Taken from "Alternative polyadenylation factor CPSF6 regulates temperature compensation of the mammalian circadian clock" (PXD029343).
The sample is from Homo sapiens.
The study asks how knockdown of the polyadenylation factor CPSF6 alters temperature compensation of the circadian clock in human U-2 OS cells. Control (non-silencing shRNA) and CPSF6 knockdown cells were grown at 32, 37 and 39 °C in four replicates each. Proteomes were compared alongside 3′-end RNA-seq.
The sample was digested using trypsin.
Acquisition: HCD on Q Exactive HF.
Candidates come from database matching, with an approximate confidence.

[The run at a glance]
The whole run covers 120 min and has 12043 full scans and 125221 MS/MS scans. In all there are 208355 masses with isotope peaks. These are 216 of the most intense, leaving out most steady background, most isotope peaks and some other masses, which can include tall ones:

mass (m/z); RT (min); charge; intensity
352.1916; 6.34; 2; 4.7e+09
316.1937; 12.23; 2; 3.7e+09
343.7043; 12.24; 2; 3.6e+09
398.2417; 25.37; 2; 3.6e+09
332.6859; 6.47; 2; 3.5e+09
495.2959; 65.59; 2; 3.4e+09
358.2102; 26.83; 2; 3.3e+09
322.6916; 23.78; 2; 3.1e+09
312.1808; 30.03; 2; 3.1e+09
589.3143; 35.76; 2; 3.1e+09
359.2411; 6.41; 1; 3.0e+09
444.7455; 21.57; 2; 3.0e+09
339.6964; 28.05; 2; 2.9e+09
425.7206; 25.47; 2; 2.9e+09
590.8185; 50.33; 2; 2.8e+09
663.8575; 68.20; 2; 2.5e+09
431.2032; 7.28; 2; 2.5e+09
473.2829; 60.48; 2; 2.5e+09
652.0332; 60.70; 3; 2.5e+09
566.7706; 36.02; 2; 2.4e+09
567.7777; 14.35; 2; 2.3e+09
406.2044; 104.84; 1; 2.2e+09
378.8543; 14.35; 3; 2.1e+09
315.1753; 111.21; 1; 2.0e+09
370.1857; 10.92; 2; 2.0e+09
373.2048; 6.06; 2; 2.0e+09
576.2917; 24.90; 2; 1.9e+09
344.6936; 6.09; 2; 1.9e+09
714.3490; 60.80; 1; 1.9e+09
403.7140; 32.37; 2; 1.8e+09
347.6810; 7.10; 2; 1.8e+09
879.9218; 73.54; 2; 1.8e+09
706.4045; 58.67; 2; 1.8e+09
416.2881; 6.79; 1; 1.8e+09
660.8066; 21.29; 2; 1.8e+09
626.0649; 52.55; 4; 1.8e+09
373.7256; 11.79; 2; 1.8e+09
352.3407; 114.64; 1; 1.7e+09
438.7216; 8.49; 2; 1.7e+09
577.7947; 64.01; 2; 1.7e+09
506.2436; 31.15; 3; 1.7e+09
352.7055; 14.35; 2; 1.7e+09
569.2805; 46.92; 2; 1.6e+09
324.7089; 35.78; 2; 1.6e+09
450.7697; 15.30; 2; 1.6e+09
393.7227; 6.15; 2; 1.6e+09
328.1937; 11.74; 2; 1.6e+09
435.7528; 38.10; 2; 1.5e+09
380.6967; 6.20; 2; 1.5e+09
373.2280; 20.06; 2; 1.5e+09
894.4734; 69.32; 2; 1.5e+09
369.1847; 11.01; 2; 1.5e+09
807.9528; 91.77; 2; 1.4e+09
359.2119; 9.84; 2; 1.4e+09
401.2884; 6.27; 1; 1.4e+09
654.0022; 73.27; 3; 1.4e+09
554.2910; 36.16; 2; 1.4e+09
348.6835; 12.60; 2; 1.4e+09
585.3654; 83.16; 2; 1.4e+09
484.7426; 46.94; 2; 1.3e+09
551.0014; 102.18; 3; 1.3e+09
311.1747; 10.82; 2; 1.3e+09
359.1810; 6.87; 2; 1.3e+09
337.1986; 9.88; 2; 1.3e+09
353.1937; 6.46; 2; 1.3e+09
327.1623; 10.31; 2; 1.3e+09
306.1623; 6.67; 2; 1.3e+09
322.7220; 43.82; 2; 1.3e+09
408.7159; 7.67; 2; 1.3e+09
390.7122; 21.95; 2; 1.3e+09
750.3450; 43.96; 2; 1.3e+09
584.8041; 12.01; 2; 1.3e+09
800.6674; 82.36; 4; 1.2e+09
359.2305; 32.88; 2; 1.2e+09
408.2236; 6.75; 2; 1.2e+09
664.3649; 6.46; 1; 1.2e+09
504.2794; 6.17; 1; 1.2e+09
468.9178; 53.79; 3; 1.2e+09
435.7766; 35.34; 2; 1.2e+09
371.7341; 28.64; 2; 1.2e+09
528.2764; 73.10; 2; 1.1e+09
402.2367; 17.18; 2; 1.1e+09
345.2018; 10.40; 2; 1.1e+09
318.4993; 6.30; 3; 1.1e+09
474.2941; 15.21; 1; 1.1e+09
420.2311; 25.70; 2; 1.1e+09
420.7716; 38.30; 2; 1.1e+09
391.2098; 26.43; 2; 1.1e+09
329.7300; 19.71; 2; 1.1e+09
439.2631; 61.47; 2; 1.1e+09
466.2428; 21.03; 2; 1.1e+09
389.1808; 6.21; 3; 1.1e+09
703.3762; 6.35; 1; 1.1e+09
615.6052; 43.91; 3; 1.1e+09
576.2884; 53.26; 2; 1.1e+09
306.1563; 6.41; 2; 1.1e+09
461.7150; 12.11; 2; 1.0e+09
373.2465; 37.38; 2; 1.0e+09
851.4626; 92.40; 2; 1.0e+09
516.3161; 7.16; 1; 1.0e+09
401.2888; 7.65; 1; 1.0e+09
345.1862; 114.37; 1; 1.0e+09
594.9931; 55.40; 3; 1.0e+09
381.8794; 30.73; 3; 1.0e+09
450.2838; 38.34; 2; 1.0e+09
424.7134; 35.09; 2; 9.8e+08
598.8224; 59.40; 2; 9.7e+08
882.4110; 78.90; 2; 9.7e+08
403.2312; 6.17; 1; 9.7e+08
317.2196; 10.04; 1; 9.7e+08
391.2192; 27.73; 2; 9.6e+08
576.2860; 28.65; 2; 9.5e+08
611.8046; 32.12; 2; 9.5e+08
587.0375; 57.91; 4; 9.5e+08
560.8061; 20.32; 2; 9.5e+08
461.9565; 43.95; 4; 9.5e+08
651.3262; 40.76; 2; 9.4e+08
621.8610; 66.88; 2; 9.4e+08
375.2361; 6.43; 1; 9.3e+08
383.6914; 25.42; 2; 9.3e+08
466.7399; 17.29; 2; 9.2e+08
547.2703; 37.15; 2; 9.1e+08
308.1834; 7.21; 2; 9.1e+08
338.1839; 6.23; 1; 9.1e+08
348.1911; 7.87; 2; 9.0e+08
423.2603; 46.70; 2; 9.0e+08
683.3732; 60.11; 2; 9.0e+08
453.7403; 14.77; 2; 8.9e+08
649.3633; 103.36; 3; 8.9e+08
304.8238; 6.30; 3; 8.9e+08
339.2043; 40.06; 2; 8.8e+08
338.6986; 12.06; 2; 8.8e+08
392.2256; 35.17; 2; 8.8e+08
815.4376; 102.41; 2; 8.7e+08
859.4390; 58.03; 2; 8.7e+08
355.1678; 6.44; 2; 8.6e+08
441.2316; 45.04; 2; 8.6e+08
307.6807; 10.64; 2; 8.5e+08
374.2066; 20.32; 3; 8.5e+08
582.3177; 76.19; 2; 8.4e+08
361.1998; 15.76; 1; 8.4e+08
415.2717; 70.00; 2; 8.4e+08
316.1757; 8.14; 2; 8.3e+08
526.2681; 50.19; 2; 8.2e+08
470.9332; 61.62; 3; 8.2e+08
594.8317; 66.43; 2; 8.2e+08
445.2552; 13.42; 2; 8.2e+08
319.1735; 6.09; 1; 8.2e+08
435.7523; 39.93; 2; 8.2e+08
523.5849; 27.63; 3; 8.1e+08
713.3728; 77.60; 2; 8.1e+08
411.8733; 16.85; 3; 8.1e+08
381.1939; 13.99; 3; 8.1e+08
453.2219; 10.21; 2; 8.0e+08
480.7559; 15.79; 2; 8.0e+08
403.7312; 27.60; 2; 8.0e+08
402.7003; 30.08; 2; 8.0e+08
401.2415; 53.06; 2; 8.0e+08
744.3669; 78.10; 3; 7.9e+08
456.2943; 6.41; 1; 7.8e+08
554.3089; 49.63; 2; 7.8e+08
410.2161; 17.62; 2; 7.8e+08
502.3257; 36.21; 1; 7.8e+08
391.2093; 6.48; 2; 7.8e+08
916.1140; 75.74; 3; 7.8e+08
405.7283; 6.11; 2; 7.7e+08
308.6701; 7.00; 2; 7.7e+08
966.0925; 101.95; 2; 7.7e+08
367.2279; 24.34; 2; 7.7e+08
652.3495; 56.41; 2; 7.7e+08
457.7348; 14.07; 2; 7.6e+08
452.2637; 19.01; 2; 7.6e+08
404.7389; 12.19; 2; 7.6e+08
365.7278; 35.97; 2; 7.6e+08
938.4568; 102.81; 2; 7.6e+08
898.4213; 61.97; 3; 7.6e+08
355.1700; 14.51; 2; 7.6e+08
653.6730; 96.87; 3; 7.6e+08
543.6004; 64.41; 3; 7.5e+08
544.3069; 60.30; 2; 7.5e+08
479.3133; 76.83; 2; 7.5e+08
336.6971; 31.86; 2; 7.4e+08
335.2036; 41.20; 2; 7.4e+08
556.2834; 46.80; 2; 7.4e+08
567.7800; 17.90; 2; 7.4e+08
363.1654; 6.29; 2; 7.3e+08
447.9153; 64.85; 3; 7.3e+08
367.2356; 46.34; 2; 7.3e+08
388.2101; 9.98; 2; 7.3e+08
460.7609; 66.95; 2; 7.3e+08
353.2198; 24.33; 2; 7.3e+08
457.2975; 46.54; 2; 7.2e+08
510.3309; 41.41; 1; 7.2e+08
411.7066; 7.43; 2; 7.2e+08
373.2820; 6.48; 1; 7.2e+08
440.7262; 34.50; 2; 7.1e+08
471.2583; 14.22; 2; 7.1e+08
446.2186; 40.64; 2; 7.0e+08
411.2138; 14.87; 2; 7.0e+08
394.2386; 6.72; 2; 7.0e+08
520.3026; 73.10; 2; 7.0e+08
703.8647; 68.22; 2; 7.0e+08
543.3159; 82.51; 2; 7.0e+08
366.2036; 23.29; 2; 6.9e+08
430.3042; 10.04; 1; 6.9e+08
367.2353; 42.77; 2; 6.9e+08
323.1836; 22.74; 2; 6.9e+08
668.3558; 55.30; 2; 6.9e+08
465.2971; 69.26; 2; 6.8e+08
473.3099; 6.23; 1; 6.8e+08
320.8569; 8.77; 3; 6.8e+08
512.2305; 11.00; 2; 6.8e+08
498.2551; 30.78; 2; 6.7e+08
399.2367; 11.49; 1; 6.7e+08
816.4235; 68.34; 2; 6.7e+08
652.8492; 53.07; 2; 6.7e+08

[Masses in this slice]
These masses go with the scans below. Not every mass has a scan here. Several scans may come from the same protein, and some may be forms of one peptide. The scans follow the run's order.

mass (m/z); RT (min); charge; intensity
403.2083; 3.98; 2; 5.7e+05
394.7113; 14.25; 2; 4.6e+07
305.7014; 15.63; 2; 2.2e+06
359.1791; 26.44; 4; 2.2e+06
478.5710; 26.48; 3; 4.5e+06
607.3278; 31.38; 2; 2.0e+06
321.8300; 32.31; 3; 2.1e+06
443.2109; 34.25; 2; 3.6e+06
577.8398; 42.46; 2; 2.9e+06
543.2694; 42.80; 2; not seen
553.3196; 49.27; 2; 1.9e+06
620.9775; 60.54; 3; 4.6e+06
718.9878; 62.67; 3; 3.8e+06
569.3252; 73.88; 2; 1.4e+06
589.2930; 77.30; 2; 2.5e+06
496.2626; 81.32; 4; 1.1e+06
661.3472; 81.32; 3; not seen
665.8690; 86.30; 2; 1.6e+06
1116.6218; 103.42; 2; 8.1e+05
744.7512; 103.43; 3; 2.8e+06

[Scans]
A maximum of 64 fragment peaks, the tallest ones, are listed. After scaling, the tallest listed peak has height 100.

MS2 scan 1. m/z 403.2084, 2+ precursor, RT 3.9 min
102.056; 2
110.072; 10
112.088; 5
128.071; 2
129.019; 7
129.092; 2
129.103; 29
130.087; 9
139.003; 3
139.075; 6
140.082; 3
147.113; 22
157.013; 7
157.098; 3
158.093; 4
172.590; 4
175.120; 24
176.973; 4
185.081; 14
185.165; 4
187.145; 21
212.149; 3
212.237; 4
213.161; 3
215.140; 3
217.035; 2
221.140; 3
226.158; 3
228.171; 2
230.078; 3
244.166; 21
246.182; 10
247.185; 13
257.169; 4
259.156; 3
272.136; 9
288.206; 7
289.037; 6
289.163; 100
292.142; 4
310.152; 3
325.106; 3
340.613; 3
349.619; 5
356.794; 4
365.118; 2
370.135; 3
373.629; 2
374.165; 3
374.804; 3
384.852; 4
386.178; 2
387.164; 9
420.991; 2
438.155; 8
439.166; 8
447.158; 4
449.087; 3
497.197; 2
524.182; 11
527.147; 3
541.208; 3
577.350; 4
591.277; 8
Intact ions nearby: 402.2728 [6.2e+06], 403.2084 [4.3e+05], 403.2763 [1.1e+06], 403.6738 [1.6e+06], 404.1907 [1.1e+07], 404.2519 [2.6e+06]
Assignment: TLENSNK, more likely than not
Protein: Girdin (CCDC88A, Q3V6T2), if the peptide is right
Ions assigned: 102.056: imm E, 129.103: y1-H2O, 130.087: y1-NH3, 147.113: y1, 187.145: a2, 215.140: b2, 591.277: y5

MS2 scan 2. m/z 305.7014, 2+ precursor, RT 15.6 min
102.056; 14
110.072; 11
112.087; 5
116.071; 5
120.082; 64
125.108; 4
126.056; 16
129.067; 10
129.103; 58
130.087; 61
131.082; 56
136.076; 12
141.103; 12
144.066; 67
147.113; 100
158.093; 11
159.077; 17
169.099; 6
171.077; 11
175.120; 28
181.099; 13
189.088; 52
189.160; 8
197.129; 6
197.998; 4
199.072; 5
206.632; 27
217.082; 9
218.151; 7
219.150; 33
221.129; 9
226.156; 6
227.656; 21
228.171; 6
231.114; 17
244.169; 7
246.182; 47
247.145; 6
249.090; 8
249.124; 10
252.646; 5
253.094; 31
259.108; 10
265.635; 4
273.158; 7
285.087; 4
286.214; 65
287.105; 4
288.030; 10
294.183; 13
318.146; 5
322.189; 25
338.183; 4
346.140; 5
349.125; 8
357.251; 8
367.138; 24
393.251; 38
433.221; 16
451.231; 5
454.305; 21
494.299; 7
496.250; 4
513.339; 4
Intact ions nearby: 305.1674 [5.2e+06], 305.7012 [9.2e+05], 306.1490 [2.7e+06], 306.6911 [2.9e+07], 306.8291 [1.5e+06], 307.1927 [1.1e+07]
Assignment: no reliable match

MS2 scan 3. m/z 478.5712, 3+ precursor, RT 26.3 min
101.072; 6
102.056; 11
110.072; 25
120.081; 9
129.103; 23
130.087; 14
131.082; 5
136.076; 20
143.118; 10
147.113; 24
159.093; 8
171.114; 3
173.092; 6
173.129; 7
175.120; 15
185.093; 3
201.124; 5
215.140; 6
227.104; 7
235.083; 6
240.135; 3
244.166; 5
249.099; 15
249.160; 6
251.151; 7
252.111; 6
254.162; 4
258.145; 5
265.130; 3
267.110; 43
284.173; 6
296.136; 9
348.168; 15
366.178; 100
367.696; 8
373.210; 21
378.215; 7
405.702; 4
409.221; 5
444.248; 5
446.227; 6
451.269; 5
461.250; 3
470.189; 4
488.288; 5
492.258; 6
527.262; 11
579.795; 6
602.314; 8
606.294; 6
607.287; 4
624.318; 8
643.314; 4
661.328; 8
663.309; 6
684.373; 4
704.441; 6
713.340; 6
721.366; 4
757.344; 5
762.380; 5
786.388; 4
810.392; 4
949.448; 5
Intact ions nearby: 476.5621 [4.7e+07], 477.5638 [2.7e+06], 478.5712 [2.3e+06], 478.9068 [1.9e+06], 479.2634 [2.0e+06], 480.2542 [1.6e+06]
Assignment: SAHLTNPWNEHK, almost certain
Protein: YTH domain-containing protein 1 (YTHDC1, Q96MU7)
Ions assigned: 102.056: imm E, 110.072: imm H, 129.103: y1-H2O, 130.087: y1-NH3, 131.082: a2, 147.113: y1, 159.093: imm W, 284.173: y2, 296.136: b3, 348.168: y5-H2O++, 405.702: y6++, 409.221: b4, 492.258: b5-H2O, 527.262: y4, 607.287: b6-NH3, 624.318: b6, 713.340: y5, 721.366: b7, 810.392: y6

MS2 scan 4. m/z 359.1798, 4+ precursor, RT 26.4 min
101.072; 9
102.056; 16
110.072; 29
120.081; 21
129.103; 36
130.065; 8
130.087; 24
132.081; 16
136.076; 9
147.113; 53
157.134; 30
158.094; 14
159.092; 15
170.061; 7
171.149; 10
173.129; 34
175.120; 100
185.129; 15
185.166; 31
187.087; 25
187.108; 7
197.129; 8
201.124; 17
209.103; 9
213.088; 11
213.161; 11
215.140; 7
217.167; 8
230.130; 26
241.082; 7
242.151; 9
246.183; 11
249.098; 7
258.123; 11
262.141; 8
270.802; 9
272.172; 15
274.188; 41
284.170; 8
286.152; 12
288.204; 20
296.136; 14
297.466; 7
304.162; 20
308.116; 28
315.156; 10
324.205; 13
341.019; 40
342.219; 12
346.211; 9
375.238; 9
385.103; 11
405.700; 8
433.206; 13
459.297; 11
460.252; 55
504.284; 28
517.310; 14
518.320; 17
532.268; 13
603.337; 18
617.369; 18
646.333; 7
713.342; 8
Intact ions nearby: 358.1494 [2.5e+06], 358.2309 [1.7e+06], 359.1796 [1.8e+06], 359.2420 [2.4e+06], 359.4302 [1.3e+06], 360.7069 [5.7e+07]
Same neutral mass as scan 3, in a different charge state and at about the same time. Recurring here: that scan's b3, y1, y2, y5 and y6++.
Assignment: SAHLTNPWNEHK, about even
Protein: YTH domain-containing protein 1 (YTHDC1, Q96MU7), if the peptide is right
Ions assigned: 102.056: imm E, 110.072: imm H, 129.103: y1-H2O, 130.087: y1-NH3, 147.113: y1, 159.092: imm W, 270.802: y6+++, 284.170: y2, 296.136: b3, 405.700: y6++, 713.342: y5

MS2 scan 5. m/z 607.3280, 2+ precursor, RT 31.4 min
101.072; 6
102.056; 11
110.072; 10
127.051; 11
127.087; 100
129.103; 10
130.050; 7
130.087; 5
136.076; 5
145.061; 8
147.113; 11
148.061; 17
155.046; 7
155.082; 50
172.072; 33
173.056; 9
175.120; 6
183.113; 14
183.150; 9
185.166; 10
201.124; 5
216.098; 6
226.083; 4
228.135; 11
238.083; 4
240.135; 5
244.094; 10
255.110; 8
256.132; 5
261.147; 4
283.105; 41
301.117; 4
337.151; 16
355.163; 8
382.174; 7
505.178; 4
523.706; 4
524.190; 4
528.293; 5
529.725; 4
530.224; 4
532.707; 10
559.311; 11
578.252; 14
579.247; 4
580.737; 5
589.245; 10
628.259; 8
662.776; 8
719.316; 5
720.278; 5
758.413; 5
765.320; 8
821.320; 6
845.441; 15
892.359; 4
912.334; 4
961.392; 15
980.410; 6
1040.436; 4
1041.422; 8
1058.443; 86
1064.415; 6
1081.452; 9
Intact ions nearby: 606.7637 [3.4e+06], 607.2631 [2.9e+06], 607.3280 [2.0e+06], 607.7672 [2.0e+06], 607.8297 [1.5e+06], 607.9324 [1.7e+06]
Assignment: TGPLSAQPSVEK, highly likely
Protein: Centromere protein U (CENPU, Q71F23)
Ions assigned: 101.072: imm Q, 102.056: imm E, 129.103: y1-H2O, 130.087: y1-NH3, 147.113: y1, 228.135: a3, 256.132: b3, 528.293: y10++, 559.311: y5, 758.413: y7, 845.441: y8

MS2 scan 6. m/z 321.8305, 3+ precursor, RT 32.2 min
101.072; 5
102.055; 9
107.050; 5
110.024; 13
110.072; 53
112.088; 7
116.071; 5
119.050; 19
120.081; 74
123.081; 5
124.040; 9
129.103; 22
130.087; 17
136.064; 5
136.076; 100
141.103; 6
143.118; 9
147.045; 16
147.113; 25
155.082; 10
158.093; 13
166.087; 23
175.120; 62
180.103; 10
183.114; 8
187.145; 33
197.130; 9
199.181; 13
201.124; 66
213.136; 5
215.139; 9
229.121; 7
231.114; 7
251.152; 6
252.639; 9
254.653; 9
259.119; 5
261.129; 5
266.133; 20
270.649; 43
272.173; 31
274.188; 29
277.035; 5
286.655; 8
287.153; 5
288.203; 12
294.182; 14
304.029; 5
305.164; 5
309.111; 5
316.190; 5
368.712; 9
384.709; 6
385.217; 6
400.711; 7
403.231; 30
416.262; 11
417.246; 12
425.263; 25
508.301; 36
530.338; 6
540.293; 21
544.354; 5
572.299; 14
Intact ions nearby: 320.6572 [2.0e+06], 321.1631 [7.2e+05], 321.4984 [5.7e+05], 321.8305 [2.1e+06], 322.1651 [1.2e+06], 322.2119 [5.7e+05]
Assignment: YDIM[Oxidation]HLR, almost certain
Protein: NADH dehydrogenase [ubiquinone] 1 alpha subcomplex subunit 9, mitochondrial (NDUFA9, Q16795)
Ions assigned: 110.072: imm H, 112.088: imm R-NH3, 136.076: imm Y, 158.093: y1-NH3, 175.120: y1, 213.136: y3++, 254.653: y4-CH4SO++, 286.655: y4++, 288.203: y2, 368.712: y6-CH4SO++, 400.711: y6++, 425.263: y3, 508.301: y4-CH4SO, 572.299: y4

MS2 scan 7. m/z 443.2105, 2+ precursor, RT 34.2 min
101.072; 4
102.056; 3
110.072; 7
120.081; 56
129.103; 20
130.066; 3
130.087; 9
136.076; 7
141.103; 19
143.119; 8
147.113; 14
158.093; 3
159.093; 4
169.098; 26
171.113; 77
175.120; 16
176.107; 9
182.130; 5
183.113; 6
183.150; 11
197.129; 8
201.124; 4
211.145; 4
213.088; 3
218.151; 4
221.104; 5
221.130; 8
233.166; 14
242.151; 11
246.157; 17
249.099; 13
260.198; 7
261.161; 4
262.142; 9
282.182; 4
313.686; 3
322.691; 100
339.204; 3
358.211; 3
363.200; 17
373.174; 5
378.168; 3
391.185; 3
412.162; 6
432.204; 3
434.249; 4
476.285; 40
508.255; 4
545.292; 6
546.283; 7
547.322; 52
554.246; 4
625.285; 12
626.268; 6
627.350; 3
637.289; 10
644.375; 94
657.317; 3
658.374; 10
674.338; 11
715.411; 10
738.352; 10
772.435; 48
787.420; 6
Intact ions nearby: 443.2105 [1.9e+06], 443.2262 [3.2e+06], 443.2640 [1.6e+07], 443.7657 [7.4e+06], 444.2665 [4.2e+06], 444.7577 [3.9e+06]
Assignment: FTEFDAR, highly likely
Protein: Chromodomain-helicase-DNA-binding protein 1 (CHD1, O14646) (or a close relative)
Ions assigned: 102.056: imm E, 120.081: imm F, 158.093: y1-NH3, 175.120: y1, 221.130: a2, 246.157: y2, 378.168: b3, 508.255: y4, 738.352: y6
Looks chimeric with: LGAPALTSR (2+), giving 171.113: b2, 242.151: b3, 339.204: b4, 363.200: y3, 476.285: y4, 547.322: y5, 644.375: y6, 715.411: y7, 772.435: y8

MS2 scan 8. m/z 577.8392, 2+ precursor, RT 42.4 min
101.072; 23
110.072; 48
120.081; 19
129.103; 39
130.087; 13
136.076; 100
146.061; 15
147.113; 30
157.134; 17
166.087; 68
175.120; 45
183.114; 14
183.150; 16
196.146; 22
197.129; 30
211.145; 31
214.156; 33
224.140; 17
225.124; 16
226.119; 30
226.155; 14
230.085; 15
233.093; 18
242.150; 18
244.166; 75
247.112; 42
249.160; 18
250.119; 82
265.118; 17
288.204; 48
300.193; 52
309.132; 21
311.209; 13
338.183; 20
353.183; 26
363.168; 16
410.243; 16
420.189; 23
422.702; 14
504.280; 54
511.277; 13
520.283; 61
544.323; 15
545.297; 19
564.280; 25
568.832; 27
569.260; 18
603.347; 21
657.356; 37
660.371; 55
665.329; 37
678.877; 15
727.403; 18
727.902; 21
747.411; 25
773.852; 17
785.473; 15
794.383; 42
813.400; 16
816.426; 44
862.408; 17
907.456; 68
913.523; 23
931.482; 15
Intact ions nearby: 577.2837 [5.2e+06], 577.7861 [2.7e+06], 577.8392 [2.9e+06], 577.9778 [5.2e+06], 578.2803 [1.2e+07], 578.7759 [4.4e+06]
Assignment: QLQQLQQLR, almost certain
Protein: U4/U6.U5 tri-snRNP-associated protein 1 (SART1, O43290)
Ions assigned: 101.072: a1, 175.120: y1, 214.156: a2, 224.140: b2-H2O, 225.124: b2-NH3, 242.150: b2, 288.204: y2, 353.183: b3-NH3, 544.323: y4, 568.832: prec-H2O++, 785.473: y6, 913.523: y7

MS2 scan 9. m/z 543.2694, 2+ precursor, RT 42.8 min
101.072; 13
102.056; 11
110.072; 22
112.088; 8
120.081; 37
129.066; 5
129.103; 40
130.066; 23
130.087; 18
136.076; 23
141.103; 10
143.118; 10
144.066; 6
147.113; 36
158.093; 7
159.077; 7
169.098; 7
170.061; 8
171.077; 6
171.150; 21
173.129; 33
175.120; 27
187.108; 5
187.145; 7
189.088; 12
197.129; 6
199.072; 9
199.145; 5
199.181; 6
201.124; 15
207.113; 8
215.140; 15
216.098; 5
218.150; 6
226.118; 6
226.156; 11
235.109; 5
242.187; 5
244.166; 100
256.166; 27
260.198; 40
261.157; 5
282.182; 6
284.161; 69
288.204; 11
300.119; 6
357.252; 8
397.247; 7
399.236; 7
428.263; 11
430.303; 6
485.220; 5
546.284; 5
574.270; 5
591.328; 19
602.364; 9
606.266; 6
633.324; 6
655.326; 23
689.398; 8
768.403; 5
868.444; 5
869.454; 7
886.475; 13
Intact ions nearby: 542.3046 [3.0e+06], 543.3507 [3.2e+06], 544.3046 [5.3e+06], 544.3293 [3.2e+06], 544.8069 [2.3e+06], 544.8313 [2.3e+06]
Assignment: ESTLGIM[Oxidation]YR, highly likely
Protein: Integrator complex subunit 8 (INTS8, Q75QN2)
Ions assigned: 102.056: a1, 112.088: imm R-NH3, 136.076: imm Y, 158.093: y1-NH3, 175.120: y1, 189.088: a2, 199.072: b2-H2O, 300.119: b3-H2O, 485.220: y3, 591.328: y5-CH4SO, 655.326: y5, 768.403: y6, 869.454: y7

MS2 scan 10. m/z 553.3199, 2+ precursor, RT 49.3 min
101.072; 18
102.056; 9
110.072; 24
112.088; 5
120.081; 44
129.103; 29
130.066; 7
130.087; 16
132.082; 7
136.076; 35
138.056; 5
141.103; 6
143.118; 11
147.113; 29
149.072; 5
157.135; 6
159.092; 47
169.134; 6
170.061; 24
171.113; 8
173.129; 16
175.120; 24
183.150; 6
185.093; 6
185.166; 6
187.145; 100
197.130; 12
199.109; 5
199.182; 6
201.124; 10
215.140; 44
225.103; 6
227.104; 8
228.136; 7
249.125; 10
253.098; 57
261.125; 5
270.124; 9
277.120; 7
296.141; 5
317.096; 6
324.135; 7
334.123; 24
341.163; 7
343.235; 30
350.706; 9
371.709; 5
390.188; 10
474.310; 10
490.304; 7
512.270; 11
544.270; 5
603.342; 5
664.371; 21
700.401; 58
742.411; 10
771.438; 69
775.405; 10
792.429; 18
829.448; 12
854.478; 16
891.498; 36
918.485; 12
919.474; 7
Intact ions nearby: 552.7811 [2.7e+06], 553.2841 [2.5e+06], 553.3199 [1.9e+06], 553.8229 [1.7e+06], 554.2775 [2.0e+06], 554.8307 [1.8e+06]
Assignment: TIVQSSFPVK, almost certain
Protein: Integrator complex subunit 8 (INTS8, Q75QN2)
Ions assigned: 101.072: imm Q, 120.081: imm F, 129.103: y1-H2O, 130.087: y1-NH3, 147.113: y1, 187.145: a2, 197.130: b2-H2O, 215.140: b2, 343.235: y3, 490.304: y4, 512.270: b5-NH3, 664.371: y6, 775.405: y7-NH3, 792.429: y7, 891.498: y8

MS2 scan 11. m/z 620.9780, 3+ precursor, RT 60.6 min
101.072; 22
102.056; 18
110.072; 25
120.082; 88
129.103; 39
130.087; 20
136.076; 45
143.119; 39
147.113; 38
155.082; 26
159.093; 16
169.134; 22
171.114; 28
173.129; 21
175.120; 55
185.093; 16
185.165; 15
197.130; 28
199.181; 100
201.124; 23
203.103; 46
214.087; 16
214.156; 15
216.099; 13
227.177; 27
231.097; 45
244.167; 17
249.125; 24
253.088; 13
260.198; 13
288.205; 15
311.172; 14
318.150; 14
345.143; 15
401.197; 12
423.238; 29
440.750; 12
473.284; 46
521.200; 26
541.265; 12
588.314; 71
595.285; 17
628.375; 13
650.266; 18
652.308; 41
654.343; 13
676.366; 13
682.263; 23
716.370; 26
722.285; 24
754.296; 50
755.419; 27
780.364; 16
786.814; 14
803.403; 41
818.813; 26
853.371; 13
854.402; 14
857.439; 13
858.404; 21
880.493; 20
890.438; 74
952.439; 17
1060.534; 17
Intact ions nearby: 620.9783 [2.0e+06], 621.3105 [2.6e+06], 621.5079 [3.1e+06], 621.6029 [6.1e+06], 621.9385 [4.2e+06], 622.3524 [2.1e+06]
Assignment: TENPVIM[Oxidation]GLSSQN[Deamidated]GQLR, almost certain
Protein: Probable ATP-dependent RNA helicase DDX6 (DDX6, P26196)
Ions assigned: 101.072: imm Q, 102.056: imm E, 175.120: y1, 203.103: a2, 231.097: b2, 288.205: y2, 311.172: internal-NPV, 318.150: internal-IM[Oxidation]G, 345.143: b3, 473.284: y4, 541.265: b5, 588.314: y5, 595.285: y11-H2O++, 652.308: y12-NH3++, 654.343: b6, 716.370: y6, 803.403: y7, 858.404: b8, 890.438: y8, 1060.534: y10

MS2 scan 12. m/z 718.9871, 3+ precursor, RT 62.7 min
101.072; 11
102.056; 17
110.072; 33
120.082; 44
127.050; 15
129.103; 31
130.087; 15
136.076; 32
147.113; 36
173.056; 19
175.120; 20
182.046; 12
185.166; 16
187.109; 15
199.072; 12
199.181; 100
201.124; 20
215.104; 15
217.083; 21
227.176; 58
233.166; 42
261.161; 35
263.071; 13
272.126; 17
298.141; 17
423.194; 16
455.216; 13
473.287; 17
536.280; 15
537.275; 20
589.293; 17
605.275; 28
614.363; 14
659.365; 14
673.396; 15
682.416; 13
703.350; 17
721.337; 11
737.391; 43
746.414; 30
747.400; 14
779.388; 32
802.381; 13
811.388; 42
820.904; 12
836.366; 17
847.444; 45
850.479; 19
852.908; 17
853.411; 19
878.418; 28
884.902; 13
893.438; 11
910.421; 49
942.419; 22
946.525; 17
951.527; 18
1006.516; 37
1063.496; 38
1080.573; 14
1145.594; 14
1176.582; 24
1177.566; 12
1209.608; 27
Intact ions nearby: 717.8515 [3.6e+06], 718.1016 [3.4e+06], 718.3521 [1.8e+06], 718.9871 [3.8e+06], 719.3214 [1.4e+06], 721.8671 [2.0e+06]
Assignment: GDVDM[Oxidation]SEVEHFM[Dioxidation]PILMEK, less likely; else GDVDM[Oxidation]SEVEHFMPILM[Dioxidation]EK, less likely
Too few site-determining ions to place the modification firmly.
Protein: AP-1 complex subunit mu-1 (AP1M1, Q9BXS5), if the peptide is right
Ions assigned under the best match: 102.056: imm E, 110.072: imm H, 120.082: imm F, 129.103: y1-H2O, 130.087: y1-NH3, 147.113: y1, 173.056: b2, 272.126: b3, 589.293: y9++, 703.350: y11++, 802.381: y13-H2O++, 811.388: y13++, 852.908: y14-CH4SO++, 853.411: y14-CH4SO++ isotope, 884.902: y14++, 910.421: y15-CH4SO++, 942.419: y15++, 1177.566: y9

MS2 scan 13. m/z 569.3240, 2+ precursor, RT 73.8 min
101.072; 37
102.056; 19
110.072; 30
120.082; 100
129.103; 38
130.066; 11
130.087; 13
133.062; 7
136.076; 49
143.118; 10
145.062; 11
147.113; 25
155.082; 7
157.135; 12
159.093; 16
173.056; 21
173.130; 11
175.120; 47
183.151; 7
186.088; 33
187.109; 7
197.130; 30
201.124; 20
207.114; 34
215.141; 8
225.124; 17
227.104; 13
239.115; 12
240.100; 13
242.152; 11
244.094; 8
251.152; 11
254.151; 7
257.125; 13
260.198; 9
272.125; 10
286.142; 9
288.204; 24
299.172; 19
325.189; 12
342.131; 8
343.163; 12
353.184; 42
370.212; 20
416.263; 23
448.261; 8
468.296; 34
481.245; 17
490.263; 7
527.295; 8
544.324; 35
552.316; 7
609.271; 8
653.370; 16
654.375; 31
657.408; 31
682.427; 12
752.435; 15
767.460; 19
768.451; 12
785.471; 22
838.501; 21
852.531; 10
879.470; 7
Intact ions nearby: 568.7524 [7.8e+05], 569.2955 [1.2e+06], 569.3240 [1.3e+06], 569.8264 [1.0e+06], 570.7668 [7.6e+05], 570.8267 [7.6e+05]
Relative to scan 8, the neutral mass is about 17.03 Da lighter. Shared peaks include that scan's y1, y2, y4 and y6. Shifted by that mass: that scan's b2 to 225.124.
Assignment: [Gln->pyro-Glu]-QLQQLQQLR, almost certain
Protein: U4/U6.U5 tri-snRNP-associated protein 1 (SART1, O43290)
Ions assigned: 101.072: imm Q, 175.120: y1, 197.130: a2, 207.114: b2-H2O, 225.124: b2, 288.204: y2, 325.189: a3, 353.184: b3, 370.212: internal-LQQ, 416.263: y3, 481.245: b4, 527.295: y4-NH3, 544.324: y4, 657.408: y5, 785.471: y6

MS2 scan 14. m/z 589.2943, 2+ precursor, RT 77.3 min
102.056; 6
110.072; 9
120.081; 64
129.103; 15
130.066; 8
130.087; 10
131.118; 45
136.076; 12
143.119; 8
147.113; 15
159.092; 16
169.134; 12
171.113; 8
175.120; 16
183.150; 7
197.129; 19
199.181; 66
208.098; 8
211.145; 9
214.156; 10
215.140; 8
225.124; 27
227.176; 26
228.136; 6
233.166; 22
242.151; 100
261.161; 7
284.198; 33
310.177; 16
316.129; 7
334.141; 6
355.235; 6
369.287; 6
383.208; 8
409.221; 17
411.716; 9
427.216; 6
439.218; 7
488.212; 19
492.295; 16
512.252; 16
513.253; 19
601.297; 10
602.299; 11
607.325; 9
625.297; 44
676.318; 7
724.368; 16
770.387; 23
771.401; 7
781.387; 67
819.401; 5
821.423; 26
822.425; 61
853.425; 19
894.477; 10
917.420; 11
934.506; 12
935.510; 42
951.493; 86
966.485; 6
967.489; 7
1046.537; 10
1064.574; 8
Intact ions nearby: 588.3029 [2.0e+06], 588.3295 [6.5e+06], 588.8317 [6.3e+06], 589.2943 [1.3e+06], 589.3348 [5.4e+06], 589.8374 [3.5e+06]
Assignment: FLM[Oxidation]YDLGFR, highly likely
Protein: TBC1 domain family member 4 (TBC1D4, O60343)
Ions assigned: 120.081: imm F, 136.076: imm Y, 175.120: y1, 233.166: a2, 261.161: b2, 492.295: y4, 607.325: y5, 770.387: y6, 853.425: y7-CH4SO, 917.420: y7

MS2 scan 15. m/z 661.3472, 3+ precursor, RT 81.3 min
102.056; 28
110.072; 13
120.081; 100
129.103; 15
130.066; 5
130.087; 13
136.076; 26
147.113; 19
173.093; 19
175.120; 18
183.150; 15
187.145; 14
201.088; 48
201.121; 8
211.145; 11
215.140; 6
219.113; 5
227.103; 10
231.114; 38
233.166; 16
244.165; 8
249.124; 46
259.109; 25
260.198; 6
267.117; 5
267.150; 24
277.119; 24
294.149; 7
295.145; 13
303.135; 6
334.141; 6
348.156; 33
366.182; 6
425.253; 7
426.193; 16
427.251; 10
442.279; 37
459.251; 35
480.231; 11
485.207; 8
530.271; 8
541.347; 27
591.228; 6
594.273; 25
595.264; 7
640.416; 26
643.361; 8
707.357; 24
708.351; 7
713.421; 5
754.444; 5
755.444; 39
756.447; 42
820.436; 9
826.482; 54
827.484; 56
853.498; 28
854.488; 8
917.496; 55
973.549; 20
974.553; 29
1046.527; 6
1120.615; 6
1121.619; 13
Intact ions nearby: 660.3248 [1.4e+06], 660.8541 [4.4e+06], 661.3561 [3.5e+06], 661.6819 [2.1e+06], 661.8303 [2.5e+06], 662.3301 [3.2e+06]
Assignment: FIHNSHDLTYFAYLIK, highly likely
Protein: TBC1 domain family member 4 (TBC1D4, O60343)
Ions assigned: 110.072: imm H, 120.081: imm F, 129.103: y1-H2O, 130.087: y1-NH3, 136.076: imm Y, 147.113: y1, 187.145: y3++, 233.166: a2, 260.198: y2, 426.193: b7++, 754.444: y6, 917.496: y7
Looks chimeric with: EFEPLLNWM[Oxidation]K (2+), giving 277.119: b2, 294.149: y2, 480.231: y3, 594.273: y4, 707.357: y5, 820.436: y6

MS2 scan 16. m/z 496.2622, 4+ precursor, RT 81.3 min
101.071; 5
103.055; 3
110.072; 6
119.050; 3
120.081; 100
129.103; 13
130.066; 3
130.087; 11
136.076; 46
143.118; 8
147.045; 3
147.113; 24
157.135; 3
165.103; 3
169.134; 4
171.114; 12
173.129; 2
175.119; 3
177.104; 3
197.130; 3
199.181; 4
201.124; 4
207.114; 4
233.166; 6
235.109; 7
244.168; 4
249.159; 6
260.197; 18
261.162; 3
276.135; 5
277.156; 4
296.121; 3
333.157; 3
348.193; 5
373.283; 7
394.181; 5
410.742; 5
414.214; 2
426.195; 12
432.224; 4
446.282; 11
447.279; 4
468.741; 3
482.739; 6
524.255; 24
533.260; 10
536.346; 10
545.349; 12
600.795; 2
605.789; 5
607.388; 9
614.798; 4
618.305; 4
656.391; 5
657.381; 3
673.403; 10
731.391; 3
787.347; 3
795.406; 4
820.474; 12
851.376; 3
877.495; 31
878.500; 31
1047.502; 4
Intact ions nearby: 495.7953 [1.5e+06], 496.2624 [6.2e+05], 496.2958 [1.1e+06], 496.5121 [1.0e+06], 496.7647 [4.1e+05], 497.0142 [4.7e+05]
Same neutral mass as scan 15, at another charge and at about the same time. Recurring here: that scan's b7++, y1 and y2.
Assignment: FIHNSHDLTYFAYLIK, almost certain
Protein: TBC1 domain family member 4 (TBC1D4, O60343)
Ions assigned: 110.072: imm H, 120.081: imm F, 129.103: y1-H2O, 130.087: y1-NH3, 136.076: imm Y, 147.113: y1, 207.114: internal-AY-CO, 233.166: a2, 235.109: internal-AY, 249.159: internal-YL-CO, 260.197: y2, 261.162: b2, 277.156: internal-YL, 348.193: internal-AYL, 373.283: y3, 426.195: b7++, 482.739: b8++, 524.255: b9-H2O++, 533.260: b9++, 536.346: y4, 605.789: b10-H2O++, 607.388: y5, 614.798: b10++, 851.376: b7, 1047.502: b9-H2O
Looks chimeric with: LGFQVWLK (2+), giving 171.114: b2, 545.349: y4, 673.403: y5, 731.391: b6, 820.474: y6, 877.495: y7

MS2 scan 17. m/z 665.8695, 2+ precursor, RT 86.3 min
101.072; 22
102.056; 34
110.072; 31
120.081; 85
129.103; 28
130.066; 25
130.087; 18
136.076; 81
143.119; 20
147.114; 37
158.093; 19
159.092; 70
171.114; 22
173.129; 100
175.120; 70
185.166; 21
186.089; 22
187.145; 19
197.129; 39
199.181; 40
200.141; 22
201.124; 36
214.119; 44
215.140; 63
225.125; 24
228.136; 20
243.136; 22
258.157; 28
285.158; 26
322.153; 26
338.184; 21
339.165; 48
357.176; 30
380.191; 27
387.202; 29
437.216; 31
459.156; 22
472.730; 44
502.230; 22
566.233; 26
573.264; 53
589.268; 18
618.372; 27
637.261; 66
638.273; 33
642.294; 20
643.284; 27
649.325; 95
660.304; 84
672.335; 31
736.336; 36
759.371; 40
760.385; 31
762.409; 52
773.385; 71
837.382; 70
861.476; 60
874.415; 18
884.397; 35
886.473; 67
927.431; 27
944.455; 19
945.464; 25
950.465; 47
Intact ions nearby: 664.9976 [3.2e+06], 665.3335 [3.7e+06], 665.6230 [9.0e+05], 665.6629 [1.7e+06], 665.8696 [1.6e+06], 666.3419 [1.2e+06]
Assignment: ELNIVLPEFEK, almost certain
Protein: Centromere protein U (CENPU, Q71F23)
Ions assigned: 102.056: a1, 120.081: imm F, 129.103: y1-H2O, 130.087: y1-NH3, 147.114: y1, 215.140: a2, 225.125: b2-H2O, 243.136: b2, 339.165: b3-H2O, 357.176: b3, 649.325: y5, 762.409: y6, 861.476: y7
Looks chimeric with: QM[Oxidation]AEIAVNAVLTVADM[Oxidation]ER (3+), giving 175.120: y1, 589.268: b5, 637.261: y5, 660.304: b6, 736.336: y6, 759.371: b7, 837.382: y7, 944.455: b9, 950.465: y8

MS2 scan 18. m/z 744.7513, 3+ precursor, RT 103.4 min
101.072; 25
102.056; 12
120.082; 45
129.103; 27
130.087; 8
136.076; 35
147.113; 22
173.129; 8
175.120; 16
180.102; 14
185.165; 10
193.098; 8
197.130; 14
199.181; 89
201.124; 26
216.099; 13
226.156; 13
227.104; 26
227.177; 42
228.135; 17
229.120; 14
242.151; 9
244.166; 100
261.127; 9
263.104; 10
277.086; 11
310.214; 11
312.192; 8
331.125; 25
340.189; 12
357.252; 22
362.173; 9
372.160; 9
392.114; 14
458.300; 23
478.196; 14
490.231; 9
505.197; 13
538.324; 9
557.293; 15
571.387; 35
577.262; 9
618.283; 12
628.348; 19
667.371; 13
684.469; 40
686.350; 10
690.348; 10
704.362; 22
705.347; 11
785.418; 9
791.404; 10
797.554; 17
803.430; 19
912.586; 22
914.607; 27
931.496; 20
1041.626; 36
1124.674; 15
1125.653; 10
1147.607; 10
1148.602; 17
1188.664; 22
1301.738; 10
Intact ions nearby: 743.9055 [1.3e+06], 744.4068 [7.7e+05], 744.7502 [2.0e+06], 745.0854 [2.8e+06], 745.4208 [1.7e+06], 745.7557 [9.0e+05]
Assignment: LLSQDFVQIM[Oxidation]EDIILTLPK, almost certain
Protein: Probable ATP-dependent RNA helicase DDX6 (DDX6, P26196)
Ions assigned: 101.072: imm Q, 102.056: imm E, 120.082: imm F, 129.103: y1-H2O, 130.087: y1-NH3, 147.113: y1, 173.129: internal-LS-CO, 199.181: a2, 201.124: internal-LS, 216.099: internal-SQ, 226.156: y2-H2O, 227.177: b2, 228.135: internal-VQ, 229.120: internal-DI, 242.151: internal-QI, 244.166: y2, 261.127: internal-IM[Oxidation], 263.104: internal-DF, 277.086: internal-M[Oxidation]E, 312.192: internal-TLP, 331.125: internal-SQD, 357.252: y3, 362.173: internal-DFV, 392.114: internal-M[Oxidation]ED, 458.300: y4, 478.196: internal-SQDF, 490.231: internal-QDFV, 505.197: internal-IM[Oxidation]ED, 557.293: b5, 571.387: y5, 684.469: y6, 686.350: b6-H2O, 704.362: b6, 785.418: b7-H2O, 797.554: y7, 803.430: b7, 912.586: y8, 931.496: b8, 1041.626: y9, 1188.664: y10, 1301.738: y11

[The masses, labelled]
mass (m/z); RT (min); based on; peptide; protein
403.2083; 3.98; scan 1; TLENSNK (uncertain); CCDC88A, if the peptide is right
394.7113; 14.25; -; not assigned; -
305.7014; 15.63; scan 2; not assigned; -
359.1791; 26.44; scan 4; SAHLTNPWNEHK (uncertain); YTHDC1, if the peptide is right
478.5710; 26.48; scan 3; SAHLTNPWNEHK; YTHDC1
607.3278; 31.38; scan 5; TGPLSAQPSVEK; CENPU
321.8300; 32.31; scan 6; YDIM[Oxidation]HLR; NDUFA9
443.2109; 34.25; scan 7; FTEFDAR; CHD1 (or a close relative)
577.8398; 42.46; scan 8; QLQQLQQLR; SART1
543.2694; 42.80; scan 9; ESTLGIM[Oxidation]YR; INTS8
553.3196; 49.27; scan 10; TIVQSSFPVK; INTS8
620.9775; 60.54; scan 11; TENPVIM[Oxidation]GLSSQN[Deamidated]GQLR; DDX6
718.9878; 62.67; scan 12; GDVDM[Oxidation]SEVEHFM[Dioxidation]PILMEK (only a guess); AP1M1, if the peptide is right
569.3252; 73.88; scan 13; [Gln->pyro-Glu]-QLQQLQQLR; SART1
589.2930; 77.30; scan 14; FLM[Oxidation]YDLGFR; TBC1D4
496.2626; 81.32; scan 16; FIHNSHDLTYFAYLIK; TBC1D4
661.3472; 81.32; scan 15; FIHNSHDLTYFAYLIK; TBC1D4
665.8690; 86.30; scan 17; ELNIVLPEFEK; CENPU
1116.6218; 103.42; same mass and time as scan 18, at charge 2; LLSQDFVQIM[Oxidation]EDIILTLPK; DDX6
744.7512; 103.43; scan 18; LLSQDFVQIM[Oxidation]EDIILTLPK; DDX6

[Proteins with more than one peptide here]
- Scans 5 and 17: 2 peptides of Centromere protein U (CENPU, Q71F23). These scans cover residues 186-197 and 250-260 of its 418 residues.
- Scans 9 and 10: 2 peptides of Integrator complex subunit 8 (INTS8, Q75QN2). These scans cover residues 153-162 and 746-754 of its 995 residues.
- Scans 11 and 18: 2 peptides of Probable ATP-dependent RNA helicase DDX6 (DDX6, P26196). These scans cover residues 6-22 and 251-269 of its 483 residues.
- Scans 14, 15 and 16: 2 peptides of TBC1 domain family member 4 (TBC1D4, O60343). These scans cover residues 129-144 and 1033-1041 of its 1298 residues.